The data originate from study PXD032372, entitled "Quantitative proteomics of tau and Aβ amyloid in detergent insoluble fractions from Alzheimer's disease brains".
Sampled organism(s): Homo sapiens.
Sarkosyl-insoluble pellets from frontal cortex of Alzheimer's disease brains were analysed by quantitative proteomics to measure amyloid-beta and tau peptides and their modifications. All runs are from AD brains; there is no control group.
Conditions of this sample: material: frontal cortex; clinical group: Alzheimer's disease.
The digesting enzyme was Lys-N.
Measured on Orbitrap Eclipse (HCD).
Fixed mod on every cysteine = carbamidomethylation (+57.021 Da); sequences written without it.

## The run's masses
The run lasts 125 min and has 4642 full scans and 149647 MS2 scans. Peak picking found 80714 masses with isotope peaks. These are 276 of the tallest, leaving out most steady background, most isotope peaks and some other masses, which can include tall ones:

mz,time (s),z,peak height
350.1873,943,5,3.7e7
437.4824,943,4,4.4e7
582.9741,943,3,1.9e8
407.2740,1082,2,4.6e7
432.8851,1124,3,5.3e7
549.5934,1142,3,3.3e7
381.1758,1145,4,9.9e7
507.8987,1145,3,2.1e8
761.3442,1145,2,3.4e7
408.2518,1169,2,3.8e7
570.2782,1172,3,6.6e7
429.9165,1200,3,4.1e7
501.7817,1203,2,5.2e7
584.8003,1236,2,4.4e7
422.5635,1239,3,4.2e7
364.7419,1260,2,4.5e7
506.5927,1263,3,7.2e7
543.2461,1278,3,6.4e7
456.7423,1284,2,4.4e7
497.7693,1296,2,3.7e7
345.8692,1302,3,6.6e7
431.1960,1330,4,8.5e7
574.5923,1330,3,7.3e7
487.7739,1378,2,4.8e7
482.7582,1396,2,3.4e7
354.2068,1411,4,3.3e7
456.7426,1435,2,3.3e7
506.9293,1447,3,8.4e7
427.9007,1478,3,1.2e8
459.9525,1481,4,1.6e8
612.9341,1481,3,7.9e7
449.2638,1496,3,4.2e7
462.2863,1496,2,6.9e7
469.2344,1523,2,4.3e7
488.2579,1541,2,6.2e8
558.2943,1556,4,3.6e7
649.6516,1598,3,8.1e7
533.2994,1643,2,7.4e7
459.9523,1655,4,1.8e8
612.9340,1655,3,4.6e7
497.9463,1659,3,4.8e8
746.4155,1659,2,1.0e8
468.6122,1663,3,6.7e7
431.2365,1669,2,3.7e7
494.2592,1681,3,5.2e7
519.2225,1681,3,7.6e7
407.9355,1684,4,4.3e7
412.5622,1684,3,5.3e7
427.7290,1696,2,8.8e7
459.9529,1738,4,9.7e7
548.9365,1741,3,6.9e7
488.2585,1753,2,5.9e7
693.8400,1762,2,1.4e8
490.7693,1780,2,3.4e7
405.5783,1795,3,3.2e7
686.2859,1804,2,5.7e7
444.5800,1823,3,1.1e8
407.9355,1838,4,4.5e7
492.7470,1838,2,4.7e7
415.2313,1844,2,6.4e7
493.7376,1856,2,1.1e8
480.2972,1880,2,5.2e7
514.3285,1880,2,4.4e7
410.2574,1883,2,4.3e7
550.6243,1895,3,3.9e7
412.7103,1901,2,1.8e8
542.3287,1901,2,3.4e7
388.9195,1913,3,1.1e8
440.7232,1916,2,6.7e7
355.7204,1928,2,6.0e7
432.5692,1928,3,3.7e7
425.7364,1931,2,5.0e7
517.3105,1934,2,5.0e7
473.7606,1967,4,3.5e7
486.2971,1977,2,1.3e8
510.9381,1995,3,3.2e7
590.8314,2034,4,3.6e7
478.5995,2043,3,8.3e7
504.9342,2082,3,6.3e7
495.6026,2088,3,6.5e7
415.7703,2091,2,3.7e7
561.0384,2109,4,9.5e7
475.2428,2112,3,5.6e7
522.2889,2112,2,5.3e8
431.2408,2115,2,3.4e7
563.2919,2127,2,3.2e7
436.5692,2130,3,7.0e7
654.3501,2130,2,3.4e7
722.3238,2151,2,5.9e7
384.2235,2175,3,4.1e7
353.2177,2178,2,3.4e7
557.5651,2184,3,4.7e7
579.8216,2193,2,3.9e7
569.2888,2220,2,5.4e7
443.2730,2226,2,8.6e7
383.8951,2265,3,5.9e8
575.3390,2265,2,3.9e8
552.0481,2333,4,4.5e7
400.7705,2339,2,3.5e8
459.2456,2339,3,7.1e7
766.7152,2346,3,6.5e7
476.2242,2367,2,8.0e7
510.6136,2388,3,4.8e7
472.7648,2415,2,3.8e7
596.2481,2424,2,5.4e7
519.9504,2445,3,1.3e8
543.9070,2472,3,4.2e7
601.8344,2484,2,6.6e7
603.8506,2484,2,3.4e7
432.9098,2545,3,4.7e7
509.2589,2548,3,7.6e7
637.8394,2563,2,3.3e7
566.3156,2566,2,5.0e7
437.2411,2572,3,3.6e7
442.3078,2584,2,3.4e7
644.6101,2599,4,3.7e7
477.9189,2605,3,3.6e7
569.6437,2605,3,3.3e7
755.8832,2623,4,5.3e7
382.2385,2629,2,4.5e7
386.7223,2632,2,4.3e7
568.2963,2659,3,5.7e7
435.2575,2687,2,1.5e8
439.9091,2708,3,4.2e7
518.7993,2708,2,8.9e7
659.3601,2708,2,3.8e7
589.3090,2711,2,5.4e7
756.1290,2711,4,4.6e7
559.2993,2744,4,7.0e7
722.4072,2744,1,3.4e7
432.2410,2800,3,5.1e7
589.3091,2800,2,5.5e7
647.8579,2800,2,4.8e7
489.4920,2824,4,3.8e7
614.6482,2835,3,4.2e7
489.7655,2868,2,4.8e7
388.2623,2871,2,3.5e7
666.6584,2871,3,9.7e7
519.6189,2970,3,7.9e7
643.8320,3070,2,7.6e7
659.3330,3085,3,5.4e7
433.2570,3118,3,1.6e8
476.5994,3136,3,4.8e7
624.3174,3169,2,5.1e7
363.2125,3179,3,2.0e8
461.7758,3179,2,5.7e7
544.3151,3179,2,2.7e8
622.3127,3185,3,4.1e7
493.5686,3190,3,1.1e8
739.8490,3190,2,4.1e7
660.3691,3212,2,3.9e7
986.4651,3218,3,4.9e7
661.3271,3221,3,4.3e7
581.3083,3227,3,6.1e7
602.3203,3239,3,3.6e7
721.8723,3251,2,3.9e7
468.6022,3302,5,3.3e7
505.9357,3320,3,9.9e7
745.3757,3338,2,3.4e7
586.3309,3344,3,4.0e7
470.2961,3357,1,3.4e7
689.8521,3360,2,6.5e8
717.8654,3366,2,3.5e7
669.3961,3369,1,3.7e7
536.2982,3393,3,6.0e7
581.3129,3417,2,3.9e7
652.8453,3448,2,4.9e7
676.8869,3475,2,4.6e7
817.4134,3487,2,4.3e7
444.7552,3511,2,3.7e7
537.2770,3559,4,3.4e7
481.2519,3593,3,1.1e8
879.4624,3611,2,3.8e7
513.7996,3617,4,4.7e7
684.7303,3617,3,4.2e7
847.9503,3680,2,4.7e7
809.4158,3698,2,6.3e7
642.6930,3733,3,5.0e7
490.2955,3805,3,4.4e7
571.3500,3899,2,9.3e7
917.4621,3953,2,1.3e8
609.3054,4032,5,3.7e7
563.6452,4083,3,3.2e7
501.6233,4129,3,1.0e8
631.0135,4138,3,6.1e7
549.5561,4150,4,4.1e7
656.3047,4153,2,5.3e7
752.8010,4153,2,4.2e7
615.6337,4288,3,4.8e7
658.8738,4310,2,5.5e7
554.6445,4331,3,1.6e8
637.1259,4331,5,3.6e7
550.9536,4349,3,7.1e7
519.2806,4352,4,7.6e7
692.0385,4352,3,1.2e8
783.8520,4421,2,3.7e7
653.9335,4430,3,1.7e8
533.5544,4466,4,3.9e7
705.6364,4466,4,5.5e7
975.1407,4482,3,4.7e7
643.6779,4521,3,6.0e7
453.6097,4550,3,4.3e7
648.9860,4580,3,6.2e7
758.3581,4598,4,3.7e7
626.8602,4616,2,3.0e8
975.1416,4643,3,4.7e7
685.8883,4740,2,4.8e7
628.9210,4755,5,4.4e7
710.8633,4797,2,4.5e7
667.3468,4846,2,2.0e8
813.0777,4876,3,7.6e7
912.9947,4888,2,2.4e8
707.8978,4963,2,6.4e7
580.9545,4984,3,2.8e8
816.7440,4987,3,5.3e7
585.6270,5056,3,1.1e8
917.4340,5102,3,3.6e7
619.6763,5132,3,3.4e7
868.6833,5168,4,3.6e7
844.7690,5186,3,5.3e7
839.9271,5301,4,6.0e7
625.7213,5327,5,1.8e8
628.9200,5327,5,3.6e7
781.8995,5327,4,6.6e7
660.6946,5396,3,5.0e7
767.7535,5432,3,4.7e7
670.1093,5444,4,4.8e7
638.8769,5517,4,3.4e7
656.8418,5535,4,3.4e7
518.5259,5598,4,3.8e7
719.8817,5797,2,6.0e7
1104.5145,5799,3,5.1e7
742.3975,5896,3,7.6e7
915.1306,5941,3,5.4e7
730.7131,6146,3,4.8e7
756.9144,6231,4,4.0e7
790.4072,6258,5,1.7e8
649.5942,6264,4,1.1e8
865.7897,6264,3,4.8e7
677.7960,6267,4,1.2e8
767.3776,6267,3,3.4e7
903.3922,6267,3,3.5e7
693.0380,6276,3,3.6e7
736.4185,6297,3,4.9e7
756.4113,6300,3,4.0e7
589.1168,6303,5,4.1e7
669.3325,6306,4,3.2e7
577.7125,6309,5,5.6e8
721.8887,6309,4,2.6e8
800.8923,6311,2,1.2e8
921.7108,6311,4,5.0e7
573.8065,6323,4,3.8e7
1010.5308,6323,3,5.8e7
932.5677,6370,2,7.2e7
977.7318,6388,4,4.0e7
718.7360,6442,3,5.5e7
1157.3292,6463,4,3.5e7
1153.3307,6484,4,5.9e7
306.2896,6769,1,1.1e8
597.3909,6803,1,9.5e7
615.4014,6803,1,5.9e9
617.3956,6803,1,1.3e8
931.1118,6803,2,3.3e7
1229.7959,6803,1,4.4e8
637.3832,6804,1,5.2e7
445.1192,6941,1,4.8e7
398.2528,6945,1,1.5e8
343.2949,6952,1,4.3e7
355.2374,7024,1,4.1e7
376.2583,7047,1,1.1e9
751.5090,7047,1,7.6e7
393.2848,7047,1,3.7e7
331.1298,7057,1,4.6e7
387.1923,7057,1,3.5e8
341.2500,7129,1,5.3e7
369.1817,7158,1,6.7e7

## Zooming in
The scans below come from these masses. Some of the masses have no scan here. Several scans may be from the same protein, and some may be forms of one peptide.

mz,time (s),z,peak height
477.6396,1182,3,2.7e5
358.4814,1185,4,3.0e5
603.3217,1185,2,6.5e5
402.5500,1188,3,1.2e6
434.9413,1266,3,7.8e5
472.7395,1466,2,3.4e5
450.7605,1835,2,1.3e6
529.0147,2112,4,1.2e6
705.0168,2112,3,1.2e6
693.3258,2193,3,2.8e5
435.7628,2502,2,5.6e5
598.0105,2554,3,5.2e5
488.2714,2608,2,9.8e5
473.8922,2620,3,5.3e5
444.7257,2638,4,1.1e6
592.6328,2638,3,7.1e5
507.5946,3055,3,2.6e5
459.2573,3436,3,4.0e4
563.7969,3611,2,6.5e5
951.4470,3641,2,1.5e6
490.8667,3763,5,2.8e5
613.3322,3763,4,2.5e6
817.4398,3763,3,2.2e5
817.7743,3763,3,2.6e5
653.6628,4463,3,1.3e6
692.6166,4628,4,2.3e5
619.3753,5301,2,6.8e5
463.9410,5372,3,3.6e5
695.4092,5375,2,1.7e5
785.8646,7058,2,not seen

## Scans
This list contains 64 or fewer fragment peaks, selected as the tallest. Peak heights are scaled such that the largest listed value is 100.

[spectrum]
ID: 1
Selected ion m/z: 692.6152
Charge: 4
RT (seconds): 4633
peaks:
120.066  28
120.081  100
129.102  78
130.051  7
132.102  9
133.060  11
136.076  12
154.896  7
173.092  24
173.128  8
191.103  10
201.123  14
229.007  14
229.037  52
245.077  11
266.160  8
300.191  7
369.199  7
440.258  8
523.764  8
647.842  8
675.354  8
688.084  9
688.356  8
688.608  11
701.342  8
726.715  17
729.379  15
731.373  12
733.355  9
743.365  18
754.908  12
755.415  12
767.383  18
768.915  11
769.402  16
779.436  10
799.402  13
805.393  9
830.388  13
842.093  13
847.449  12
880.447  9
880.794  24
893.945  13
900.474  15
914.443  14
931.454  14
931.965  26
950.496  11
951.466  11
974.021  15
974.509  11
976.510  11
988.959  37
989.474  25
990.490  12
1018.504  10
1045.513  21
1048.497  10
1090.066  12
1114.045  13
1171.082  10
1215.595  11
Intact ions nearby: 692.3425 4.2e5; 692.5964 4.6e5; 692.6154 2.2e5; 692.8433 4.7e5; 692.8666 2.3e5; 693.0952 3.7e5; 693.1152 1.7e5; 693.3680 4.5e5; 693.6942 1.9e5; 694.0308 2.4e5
Proposed peptides:
* KTVVLHIDGLDDTSRRNLCEEALL 90%
Protein: Armadillo repeat-containing protein 1 (ARMC1, Q9NVT9)
Fragment assignments: [(132.102, "y1"), (688.356, "precursor-NH3++++"), (688.608, "precursor-NH3++++ isotope"), (731.373, "y12++"), (880.447, "y23+++"), (893.945, "y15-H2O++"), (931.454, "y16++"), (988.959, "y17++"), (1045.513, "y18++"), (1114.045, "y19++")]

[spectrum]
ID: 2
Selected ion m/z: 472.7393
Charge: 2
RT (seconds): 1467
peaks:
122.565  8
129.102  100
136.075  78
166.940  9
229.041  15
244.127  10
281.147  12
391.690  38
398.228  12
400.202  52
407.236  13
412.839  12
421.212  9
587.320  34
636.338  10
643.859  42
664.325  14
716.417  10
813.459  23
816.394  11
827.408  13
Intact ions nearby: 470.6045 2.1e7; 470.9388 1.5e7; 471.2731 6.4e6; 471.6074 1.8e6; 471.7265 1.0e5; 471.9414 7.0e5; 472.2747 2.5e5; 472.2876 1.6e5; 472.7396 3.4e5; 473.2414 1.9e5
Proposed peptides:
* KDKEYYV 80%
* KEKYDYV 5%
Protein: Neurexin-1 (NRXN1, Q9ULB1) (or a close relative), if the peptide is right
Fragment assignments (top candidate): [(136.075, "imm. Y"), (244.127, "b2"), (281.147, "y2"), (664.325, "b5")]

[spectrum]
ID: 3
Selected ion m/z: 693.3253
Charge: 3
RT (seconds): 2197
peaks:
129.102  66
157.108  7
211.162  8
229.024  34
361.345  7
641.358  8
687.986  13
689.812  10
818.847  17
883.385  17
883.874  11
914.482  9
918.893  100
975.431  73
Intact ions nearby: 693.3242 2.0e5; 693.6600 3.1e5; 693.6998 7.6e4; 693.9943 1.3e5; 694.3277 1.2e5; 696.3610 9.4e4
Proposed peptides:
* KLAEEESCREDVTRVCP 90%
Protein: Golgi apparatus protein 1 (GLG1, Q92896)
Fragment assignments: [(689.812, "y11++"), (818.847, "y13++"), (883.385, "y14++"), (918.893, "y15++"), (975.431, "y16++")]

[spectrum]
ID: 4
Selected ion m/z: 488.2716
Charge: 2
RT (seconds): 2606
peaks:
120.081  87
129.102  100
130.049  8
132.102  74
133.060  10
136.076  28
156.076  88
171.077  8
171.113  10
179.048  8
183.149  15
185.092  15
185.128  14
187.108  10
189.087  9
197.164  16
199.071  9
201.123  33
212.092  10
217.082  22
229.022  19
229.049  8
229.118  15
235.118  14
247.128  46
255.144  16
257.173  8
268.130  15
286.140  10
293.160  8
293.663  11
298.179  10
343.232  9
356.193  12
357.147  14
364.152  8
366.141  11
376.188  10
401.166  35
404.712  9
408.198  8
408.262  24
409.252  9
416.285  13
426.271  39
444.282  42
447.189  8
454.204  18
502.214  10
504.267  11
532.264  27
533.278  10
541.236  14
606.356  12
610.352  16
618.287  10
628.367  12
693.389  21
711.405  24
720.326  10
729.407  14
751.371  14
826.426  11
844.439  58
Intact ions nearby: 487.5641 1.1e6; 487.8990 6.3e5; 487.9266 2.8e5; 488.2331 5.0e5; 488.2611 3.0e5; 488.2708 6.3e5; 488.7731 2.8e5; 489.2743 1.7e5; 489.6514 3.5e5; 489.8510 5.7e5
Proposed peptides:
* KLTTPSTDL 99%
Protein: Sodium- and chloride-dependent GABA transporter 3 (SLC6A11, P48066)
Fragment assignments: [(132.102, "y1"), (229.118, "y2-H2O"), (247.128, "y2"), (268.130, "int. TPS-H2O"), (286.140, "int. TPS"), (343.232, "b3"), (401.166, "int. PSTD"), (416.285, "a4"), (426.271, "b4-H2O"), (444.282, "b4"), (532.264, "y5"), (610.352, "b6-H2O"), (628.367, "b6"), (711.405, "b7-H2O"), (729.407, "b7"), (826.426, "b8-H2O"), (844.439, "b8")]

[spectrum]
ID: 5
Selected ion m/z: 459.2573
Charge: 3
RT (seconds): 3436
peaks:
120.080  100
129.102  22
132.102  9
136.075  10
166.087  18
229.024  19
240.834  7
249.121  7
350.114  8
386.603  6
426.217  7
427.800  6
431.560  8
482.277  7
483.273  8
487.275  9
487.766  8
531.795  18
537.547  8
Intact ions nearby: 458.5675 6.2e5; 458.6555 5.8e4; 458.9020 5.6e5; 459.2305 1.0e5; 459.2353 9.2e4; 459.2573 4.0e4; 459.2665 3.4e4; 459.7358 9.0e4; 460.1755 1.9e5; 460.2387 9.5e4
Proposed peptides: none found

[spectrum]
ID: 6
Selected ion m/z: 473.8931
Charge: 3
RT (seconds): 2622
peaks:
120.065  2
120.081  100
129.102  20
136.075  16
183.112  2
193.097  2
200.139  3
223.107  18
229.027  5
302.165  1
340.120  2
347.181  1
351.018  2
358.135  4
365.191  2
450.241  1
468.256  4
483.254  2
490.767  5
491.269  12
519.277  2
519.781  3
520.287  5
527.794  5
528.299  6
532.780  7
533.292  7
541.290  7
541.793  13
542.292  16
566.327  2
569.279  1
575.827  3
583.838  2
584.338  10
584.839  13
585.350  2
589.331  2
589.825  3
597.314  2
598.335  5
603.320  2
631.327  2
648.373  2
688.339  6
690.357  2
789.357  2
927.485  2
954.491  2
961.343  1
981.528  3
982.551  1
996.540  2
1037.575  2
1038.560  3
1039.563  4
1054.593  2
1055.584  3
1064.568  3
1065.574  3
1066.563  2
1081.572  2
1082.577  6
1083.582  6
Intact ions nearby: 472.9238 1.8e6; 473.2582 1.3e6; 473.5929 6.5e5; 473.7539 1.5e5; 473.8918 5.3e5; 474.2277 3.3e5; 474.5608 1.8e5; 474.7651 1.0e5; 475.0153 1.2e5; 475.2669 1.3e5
Proposed peptides:
* KGPQGYGFNLHSD 80%
* other 20%
Protein: Na(+)/H(+) exchange regulatory cofactor NHE-RF2 (NHERF2, Q15599), if the peptide is right
Fragment assignments: [(120.081, "imm. F"), (136.075, "imm. Y"), (340.120, "y3-H2O"), (358.135, "y3"), (365.191, "int. NLH"), (450.241, "b5-H2O"), (468.256, "b5"), (631.327, "b6"), (688.339, "b7"), (789.357, "y7")]

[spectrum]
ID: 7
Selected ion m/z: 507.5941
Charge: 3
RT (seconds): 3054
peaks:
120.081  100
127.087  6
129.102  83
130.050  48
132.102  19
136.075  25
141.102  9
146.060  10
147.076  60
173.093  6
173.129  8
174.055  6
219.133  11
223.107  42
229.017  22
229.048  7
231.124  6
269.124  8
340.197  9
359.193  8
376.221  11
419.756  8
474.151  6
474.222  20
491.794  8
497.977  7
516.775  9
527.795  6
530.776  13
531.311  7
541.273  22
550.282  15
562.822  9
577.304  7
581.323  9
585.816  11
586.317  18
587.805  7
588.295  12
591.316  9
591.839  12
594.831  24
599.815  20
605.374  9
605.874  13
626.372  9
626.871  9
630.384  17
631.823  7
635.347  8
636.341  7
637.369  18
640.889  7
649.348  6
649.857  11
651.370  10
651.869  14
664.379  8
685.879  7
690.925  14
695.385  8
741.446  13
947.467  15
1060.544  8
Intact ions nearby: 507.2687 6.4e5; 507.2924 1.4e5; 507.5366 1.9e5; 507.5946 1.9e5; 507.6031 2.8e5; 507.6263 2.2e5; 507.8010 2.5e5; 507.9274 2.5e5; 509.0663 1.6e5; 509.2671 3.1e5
Proposed peptides:
* KREFGEEALNSLQ 90%
Protein: ADP-ribose pyrophosphatase, mitochondrial (NUDT9, Q9BW91)
Fragment assignments: [(120.081, "imm. F"), (130.050, "y1-NH3"), (147.076, "y1"), (530.776, "b9++"), (587.805, "b10++"), (947.467, "b8"), (1060.544, "b9")]

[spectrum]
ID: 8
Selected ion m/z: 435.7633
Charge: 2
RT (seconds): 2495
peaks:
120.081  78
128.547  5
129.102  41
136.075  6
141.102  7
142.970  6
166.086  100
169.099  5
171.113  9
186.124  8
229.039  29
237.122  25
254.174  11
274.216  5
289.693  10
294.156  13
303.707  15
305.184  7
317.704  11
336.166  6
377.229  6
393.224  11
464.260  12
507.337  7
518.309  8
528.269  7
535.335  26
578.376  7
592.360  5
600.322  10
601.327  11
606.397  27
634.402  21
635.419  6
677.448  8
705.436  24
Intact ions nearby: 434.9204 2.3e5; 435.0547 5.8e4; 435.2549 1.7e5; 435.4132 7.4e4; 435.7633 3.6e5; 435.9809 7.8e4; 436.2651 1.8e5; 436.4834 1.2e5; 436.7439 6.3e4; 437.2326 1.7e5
Proposed peptides:
* KIHGVVAF 70%
* other 30%
Protein: Neurexin-1 (NRXN1, Q9ULB1), if the peptide is right
Fragment assignments: [(120.081, "imm. F"), (166.086, "y1"), (171.113, "int. VA"), (237.122, "y2"), (294.156, "int. HGV"), (317.704, "b6++"), (393.224, "int. HGVV"), (507.337, "a5"), (518.309, "b5-NH3"), (535.335, "b5"), (634.402, "b6"), (677.448, "a7"), (705.436, "b7")]

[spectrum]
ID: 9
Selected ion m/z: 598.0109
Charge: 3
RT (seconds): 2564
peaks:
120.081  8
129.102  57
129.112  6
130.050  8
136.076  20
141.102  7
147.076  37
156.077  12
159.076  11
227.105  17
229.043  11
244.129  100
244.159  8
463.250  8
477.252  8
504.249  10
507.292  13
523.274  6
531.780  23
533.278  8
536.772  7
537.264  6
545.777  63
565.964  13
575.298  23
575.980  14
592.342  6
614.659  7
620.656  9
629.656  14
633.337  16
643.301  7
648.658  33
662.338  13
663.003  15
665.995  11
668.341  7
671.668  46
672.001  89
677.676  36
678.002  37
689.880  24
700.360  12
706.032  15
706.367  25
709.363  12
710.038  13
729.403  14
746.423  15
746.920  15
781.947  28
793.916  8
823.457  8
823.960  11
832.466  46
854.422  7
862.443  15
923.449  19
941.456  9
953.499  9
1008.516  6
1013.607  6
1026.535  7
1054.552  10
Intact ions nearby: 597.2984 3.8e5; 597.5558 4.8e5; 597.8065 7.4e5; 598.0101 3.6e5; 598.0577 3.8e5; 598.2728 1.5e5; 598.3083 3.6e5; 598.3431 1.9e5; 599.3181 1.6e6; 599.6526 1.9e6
Proposed peptides:
* KTALIHDGLARGIREAA 90%
Protein: Small ribosomal subunit protein eS12 (RPS12, P25398)
Fragment assignments: [(129.112, "imm. R"), (507.292, "y10++"), (592.342, "precursor-NH3+++"), (633.337, "y12++"), (689.880, "y13++"), (746.423, "y14++"), (746.920, "y14++ isotope"), (781.947, "y15++"), (823.457, "y16-H2O++"), (823.960, "y16-NH3++"), (832.466, "y16++")]

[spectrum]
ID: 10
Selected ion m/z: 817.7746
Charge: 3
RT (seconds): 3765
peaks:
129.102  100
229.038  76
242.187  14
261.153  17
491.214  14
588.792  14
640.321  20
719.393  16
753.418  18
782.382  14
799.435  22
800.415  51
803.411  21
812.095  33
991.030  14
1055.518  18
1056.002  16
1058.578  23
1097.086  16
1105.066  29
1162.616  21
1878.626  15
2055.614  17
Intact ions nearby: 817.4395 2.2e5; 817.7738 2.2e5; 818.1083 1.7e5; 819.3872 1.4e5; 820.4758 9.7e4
Proposed peptides:
* KLVEALCAEHQINLIKVDDNK selected as M+1 90%
Protein: Small ribosomal subunit protein eS12 (RPS12, P25398)
Fragment assignments: [(129.102, "y1-H2O"), (242.187, "b2"), (261.153, "y2"), (491.214, "y4"), (640.321, "b11++"), (991.030, "y17++"), (1055.518, "y18++"), (1058.578, "y9"), (1105.066, "y19++")]

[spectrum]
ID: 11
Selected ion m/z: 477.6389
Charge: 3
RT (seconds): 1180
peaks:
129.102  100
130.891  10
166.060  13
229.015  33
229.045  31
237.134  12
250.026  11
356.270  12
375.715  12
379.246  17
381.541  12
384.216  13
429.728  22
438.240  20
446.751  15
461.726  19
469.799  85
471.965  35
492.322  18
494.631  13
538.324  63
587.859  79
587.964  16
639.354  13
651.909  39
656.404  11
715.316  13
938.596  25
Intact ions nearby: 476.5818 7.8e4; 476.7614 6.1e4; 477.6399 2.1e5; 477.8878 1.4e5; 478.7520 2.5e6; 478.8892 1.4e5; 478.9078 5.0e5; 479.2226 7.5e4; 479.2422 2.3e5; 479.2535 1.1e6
Proposed peptides:
* KKVHPAVVIRQR 90%
Protein: Large ribosomal subunit protein uL14 (RPL23, P62829)
Fragment assignments: [(129.102, "b2++"), (237.134, "int. VH"), (356.270, "b3"), (469.799, "y8++"), (471.965, "precursor-NH3+++"), (538.324, "y9++"), (587.859, "y10++"), (651.909, "y11++"), (938.596, "y8")]

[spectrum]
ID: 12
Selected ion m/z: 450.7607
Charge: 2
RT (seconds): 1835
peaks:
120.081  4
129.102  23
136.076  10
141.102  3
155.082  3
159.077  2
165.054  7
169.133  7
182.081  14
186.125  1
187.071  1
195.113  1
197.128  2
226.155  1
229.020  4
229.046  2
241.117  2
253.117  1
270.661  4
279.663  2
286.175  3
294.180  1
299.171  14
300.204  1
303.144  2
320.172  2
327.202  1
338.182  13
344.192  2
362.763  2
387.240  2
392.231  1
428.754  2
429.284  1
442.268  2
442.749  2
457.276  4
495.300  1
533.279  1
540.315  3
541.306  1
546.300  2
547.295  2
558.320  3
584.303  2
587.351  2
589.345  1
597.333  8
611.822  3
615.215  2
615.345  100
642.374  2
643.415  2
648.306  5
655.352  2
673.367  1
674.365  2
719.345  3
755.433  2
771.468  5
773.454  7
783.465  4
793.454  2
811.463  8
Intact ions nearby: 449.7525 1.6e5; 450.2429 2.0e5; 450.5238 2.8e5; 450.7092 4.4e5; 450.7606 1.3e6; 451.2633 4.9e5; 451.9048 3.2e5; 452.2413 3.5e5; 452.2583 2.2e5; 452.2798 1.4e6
Proposed peptides:
* KGSAITGPVA 99%
Protein: Large ribosomal subunit protein uL14 (RPL23, P62829)
Fragment assignments: [(155.082, "int. GP"), (159.077, "int. SA"), (169.133, "int. PV-CO"), (186.125, "b2"), (197.128, "int. PV"), (270.661, "b6-H2O++"), (279.663, "b6++"), (286.175, "y3"), (299.171, "b7-H2O++"), (344.192, "b4"), (429.284, "a5"), (457.276, "b5"), (540.315, "b6-H2O"), (558.320, "b6"), (587.351, "a7"), (597.333, "b7-H2O"), (615.345, "b7"), (783.465, "a9"), (793.454, "b9-H2O"), (811.463, "b9")]

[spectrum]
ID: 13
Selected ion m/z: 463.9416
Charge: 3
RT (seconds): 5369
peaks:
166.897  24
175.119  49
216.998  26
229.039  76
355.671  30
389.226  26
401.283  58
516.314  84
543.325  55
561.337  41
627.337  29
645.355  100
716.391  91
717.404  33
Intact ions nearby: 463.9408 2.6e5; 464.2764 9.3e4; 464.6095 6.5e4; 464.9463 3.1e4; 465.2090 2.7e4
Proposed peptides:
* KAFLTLAEDILR 99%
Protein: Ras-related protein Rab-10 (RAB10, P61026)
Fragment assignments: [(175.119, "y1"), (401.283, "y3"), (516.314, "y4"), (543.325, "b5-H2O"), (561.337, "b5"), (627.337, "y5-H2O"), (645.355, "y5"), (716.391, "y6")]

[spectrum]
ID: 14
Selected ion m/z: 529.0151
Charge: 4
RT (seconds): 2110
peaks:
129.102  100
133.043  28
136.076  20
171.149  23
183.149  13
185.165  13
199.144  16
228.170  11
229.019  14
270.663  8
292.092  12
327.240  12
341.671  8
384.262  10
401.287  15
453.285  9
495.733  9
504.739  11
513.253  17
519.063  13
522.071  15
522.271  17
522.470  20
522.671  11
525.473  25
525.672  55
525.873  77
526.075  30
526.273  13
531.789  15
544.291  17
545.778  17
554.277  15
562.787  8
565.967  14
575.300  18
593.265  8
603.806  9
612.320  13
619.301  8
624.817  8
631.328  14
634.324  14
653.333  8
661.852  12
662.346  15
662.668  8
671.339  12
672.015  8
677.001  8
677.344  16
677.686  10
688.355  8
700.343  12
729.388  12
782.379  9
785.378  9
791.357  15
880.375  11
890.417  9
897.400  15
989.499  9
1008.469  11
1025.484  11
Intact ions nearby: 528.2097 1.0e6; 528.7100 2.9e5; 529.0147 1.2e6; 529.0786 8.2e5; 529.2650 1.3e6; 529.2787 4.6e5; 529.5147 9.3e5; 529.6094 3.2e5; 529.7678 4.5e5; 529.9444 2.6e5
Proposed peptides:
* KVVGCSCVVVKDYGKESQA 99%
Protein: Small ribosomal subunit protein eS12 (RPS12, P25398)
Fragment assignments: [(133.043, "imm. C(cam)"), (136.076, "imm. Y"), (228.170, "b2"), (327.240, "b3"), (384.262, "b4"), (504.739, "y9-NH3++"), (513.253, "y9++"), (526.273, "b5-H2O"), (544.291, "b5"), (554.277, "y10-NH3++"), (562.787, "y10++"), (603.806, "y11-NH3++"), (612.320, "y11++"), (619.301, "y6"), (631.328, "b6"), (653.333, "y12-NH3++"), (661.852, "y12++"), (782.379, "y7"), (785.378, "y14++"), (791.357, "b7"), (880.375, "y8-NH3"), (890.417, "b8"), (897.400, "y8"), (989.499, "b9"), (1008.469, "y9-NH3"), (1025.484, "y9")]

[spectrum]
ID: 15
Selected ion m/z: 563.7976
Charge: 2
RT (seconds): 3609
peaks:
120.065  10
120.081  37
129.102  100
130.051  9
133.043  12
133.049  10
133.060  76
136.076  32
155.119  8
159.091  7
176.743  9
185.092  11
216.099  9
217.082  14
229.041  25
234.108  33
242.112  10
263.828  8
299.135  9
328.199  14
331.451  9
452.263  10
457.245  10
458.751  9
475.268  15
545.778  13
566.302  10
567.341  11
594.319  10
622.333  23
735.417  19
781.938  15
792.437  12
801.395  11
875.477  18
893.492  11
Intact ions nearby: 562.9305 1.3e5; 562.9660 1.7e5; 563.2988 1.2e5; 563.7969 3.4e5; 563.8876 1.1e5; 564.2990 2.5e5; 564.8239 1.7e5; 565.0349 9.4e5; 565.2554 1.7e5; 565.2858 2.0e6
Proposed peptides:
* KAQFFLGTTN 99%
Protein: Armadillo repeat-containing protein 1 (ARMC1, Q9NVT9)
Fragment assignments: [(120.081, "imm. F"), (133.060, "y1"), (216.099, "y2-H2O"), (217.082, "y2-NH3"), (234.108, "y2"), (328.199, "b3"), (475.268, "b4"), (622.333, "b5"), (735.417, "b6"), (792.437, "b7"), (875.477, "b8-H2O"), (893.492, "b8")]

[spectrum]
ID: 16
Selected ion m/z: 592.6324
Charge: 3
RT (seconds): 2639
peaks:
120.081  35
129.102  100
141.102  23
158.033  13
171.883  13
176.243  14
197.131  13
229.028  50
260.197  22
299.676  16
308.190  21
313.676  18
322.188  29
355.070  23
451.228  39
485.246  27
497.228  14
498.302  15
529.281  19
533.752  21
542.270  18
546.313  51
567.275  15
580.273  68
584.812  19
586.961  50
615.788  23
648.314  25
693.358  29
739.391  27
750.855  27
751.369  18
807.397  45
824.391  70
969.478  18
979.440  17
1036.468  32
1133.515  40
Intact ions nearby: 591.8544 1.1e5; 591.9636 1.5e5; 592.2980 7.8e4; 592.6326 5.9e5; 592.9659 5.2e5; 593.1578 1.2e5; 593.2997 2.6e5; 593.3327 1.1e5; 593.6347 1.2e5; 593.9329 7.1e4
Proposed peptides:
* KFRNPPGGDNLEERF 99%
Protein: Cell cycle control protein 50A (TMEM30A, Q9NV96)
Fragment assignments: [(120.081, "imm. F"), (313.676, "b5-NH3++"), (322.188, "y2"), (451.228, "y3"), (485.246, "b9++"), (529.281, "b4-NH3"), (533.752, "b10-NH3++"), (542.270, "b10++"), (546.313, "b4"), (567.275, "y10++"), (580.273, "y4"), (586.961, "precursor-NH3+++"), (615.788, "y11++"), (693.358, "y5"), (750.855, "y13++"), (807.397, "y6"), (824.391, "y14++"), (969.478, "b9"), (979.440, "y8"), (1036.468, "y9"), (1133.515, "y10")]

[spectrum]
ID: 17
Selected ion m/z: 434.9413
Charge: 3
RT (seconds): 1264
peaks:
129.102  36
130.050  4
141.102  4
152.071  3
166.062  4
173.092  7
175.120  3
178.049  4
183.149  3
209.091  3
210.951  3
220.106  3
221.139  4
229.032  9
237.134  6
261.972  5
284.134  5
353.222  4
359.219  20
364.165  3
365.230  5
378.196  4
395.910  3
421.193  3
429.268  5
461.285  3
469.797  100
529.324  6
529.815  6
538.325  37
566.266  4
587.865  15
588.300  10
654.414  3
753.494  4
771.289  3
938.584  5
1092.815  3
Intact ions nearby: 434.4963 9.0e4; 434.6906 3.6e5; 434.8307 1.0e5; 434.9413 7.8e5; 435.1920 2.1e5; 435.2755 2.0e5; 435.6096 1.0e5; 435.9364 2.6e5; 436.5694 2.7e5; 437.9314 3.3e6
Compared with scan 11, this peptide measures about 128.09 Da lighter. The peaks in common include that scan's y8, y8++, y9++ and y10++.
Proposed peptides:
* KVHPAVVIRQR 90%
Protein: Large ribosomal subunit protein uL14 (RPL23, P62829)
Fragment assignments: [(175.120, "y1"), (237.134, "int. VH"), (359.219, "y9+++"), (365.230, "b3"), (429.268, "precursor-NH3+++"), (461.285, "y8-NH3++"), (469.797, "y8++"), (529.815, "y9-NH3++"), (538.325, "y9++"), (587.865, "y10++"), (654.414, "y5-NH3"), (938.584, "y8")]

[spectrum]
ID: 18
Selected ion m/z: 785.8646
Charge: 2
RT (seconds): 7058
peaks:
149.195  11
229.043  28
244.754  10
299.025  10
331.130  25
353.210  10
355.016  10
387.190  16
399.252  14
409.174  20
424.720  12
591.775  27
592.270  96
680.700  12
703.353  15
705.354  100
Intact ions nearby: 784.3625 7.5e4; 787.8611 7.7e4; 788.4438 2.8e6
Proposed peptides: none found

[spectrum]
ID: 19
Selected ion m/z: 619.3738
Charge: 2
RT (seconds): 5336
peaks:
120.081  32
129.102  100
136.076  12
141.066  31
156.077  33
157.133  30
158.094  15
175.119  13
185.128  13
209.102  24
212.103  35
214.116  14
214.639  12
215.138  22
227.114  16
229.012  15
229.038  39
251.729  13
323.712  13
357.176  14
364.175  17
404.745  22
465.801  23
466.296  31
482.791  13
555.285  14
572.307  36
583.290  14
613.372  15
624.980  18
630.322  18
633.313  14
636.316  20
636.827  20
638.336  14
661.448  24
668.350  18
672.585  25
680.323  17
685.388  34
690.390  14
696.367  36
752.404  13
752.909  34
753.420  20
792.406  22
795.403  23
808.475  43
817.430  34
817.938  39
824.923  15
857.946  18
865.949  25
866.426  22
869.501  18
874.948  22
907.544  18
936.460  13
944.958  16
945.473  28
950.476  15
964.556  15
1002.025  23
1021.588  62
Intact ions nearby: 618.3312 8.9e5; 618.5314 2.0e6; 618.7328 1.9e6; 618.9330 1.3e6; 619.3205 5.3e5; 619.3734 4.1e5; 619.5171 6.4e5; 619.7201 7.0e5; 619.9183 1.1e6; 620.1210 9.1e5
Proposed peptides: no reliable match

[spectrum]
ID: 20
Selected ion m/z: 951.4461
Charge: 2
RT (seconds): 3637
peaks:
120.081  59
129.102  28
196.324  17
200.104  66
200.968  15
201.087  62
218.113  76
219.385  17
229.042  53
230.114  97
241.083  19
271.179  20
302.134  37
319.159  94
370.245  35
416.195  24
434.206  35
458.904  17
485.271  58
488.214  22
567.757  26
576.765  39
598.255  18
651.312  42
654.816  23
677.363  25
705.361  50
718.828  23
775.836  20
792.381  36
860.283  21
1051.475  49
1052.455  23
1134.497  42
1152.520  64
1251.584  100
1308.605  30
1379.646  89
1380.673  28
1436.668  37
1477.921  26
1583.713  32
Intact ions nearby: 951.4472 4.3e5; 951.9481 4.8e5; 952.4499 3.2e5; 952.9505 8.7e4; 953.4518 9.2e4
Proposed peptides: unassigned

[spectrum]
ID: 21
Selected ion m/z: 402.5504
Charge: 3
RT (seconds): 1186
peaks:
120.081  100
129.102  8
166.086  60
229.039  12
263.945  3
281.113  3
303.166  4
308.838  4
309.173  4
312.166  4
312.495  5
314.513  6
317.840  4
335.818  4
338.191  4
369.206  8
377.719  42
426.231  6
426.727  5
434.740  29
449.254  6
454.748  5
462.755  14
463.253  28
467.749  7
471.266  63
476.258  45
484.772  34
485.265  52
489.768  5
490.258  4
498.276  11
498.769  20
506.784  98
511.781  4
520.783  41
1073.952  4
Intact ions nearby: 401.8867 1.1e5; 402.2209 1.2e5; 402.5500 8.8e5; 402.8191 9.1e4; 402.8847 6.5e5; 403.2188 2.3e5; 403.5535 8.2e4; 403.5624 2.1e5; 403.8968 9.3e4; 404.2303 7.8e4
Proposed peptides:
* KTRRPDNTAF 90%
Protein: Cell cycle control protein 50A (TMEM30A, Q9NV96)
Fragment assignments: [(120.081, "imm. F"), (166.086, "y1"), (369.206, "b6-NH3++"), (377.719, "b6++"), (426.231, "b7-NH3++"), (434.740, "b7++"), (476.258, "b8-H2O++"), (485.265, "b8++"), (511.781, "b9-H2O++"), (520.783, "b9++")]

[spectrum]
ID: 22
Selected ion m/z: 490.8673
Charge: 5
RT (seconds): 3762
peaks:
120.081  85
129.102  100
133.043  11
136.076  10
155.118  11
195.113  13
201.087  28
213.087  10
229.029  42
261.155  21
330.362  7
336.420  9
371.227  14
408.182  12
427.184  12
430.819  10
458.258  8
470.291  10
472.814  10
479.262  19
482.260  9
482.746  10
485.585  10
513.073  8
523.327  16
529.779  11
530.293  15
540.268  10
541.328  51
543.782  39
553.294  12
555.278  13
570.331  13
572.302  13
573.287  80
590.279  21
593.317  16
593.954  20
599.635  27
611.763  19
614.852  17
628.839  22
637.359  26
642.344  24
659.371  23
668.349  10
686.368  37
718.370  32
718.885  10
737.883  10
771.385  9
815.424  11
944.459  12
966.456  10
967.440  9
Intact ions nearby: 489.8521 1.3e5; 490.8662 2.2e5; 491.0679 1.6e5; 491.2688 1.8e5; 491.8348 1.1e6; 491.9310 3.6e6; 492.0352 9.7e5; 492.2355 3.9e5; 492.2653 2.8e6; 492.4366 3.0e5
Proposed peptides:
* KLVEALCAEHQINLIKVDDNK 90%
Protein: Small ribosomal subunit protein eS12 (RPS12, P25398)
Fragment assignments: [(129.102, "y1-H2O"), (133.043, "imm. C(cam)"), (261.155, "y2"), (470.291, "b4"), (523.327, "b5-H2O"), (541.328, "b5"), (590.279, "y5"), (599.635, "y15+++"), (718.370, "y6"), (718.885, "y12++")]

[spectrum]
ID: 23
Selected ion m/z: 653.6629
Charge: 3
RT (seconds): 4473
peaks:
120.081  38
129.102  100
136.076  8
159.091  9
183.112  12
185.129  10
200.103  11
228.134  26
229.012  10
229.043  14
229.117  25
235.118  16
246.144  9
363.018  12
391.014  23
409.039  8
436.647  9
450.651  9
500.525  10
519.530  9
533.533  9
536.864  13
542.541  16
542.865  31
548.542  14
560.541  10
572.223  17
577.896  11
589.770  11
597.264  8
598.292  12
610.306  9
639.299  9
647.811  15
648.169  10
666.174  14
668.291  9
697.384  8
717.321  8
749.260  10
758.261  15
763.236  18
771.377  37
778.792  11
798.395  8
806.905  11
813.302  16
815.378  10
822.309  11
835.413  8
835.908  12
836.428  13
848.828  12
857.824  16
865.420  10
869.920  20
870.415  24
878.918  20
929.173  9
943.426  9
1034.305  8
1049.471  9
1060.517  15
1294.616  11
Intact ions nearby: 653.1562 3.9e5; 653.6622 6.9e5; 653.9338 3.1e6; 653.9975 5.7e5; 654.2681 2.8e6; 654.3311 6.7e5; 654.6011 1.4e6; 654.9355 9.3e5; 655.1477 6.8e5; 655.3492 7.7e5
Proposed peptides:
* KECADLWPRIASNAGSIA 90%
Protein: Large ribosomal subunit protein uL14 (RPL23, P62829)
Fragment assignments: [(159.091, "imm. W"), (185.129, "y2-H2O"), (717.321, "b6"), (771.377, "b13++"), (798.395, "b14-NH3++"), (806.905, "b14++"), (835.413, "b15++"), (835.908, "b15++ isotope"), (869.920, "b16-H2O++"), (870.415, "b16-NH3++"), (878.918, "b16++")]

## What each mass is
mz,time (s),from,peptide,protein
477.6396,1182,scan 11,KKVHPAVVIRQR,RPL23
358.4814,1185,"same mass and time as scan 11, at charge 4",KKVHPAVVIRQR,RPL23
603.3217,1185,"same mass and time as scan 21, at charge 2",KTRRPDNTAF,TMEM30A
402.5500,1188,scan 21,KTRRPDNTAF,TMEM30A
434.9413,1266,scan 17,KVHPAVVIRQR,RPL23
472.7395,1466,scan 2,KDKEYYV (uncertain),"NRXN1 (or a close relative), if the peptide is right"
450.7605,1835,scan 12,KGSAITGPVA,RPL23
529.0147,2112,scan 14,KVVGCSCVVVKDYGKESQA,RPS12
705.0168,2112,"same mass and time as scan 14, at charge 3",KVVGCSCVVVKDYGKESQA,RPS12
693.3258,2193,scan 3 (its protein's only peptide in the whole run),KLAEEESCREDVTRVCP,GLG1 (rests on one peptide)
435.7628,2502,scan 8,KIHGVVAF (uncertain),"NRXN1, if the peptide is right"
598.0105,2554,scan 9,KTALIHDGLARGIREAA,RPS12
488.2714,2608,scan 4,KLTTPSTDL,SLC6A11
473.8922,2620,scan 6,KGPQGYGFNLHSD (uncertain),"NHERF2, if the peptide is right"
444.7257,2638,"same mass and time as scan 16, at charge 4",KFRNPPGGDNLEERF,TMEM30A
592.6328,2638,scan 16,KFRNPPGGDNLEERF,TMEM30A
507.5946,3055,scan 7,KREFGEEALNSLQ,NUDT9
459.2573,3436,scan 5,unassigned,-
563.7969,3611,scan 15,KAQFFLGTTN,ARMC1
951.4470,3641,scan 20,unassigned,-
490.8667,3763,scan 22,KLVEALCAEHQINLIKVDDNK,RPS12
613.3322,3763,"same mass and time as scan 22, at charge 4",KLVEALCAEHQINLIKVDDNK,RPS12
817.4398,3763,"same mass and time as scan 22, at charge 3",KLVEALCAEHQINLIKVDDNK,RPS12
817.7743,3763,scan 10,KLVEALCAEHQINLIKVDDNK selected as M+1,RPS12
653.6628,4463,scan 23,KECADLWPRIASNAGSIA,RPL23
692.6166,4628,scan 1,KTVVLHIDGLDDTSRRNLCEEALL,ARMC1
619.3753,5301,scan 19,unassigned,-
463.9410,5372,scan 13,KAFLTLAEDILR,RAB10
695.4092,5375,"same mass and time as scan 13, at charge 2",KAFLTLAEDILR,RAB10
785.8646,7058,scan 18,unassigned,-

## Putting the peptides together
- Scans 1 and 15: 2 peptides of Armadillo repeat-containing protein 1 (ARMC1, Q9NVT9). These scans cover residues 130-139 and 143-166 of its 282 residues.
- Scans 9, 10, 14 and 22: 3 peptides of Small ribosomal subunit protein eS12 (RPS12, P25398). These scans cover residues 23-39, 63-83 and 102-120 of its 132 residues.
- Scans 11, 12, 17 and 23: 4 peptides of Large ribosomal subunit protein uL14 (RPL23, P62829). These scans cover residues 74-85 and 113-140 of its 140 residues.
- Scans 16 and 21: 2 peptides of Cell cycle control protein 50A (TMEM30A, Q9NV96). These scans cover residues 24-33 and 213-227 of its 361 residues.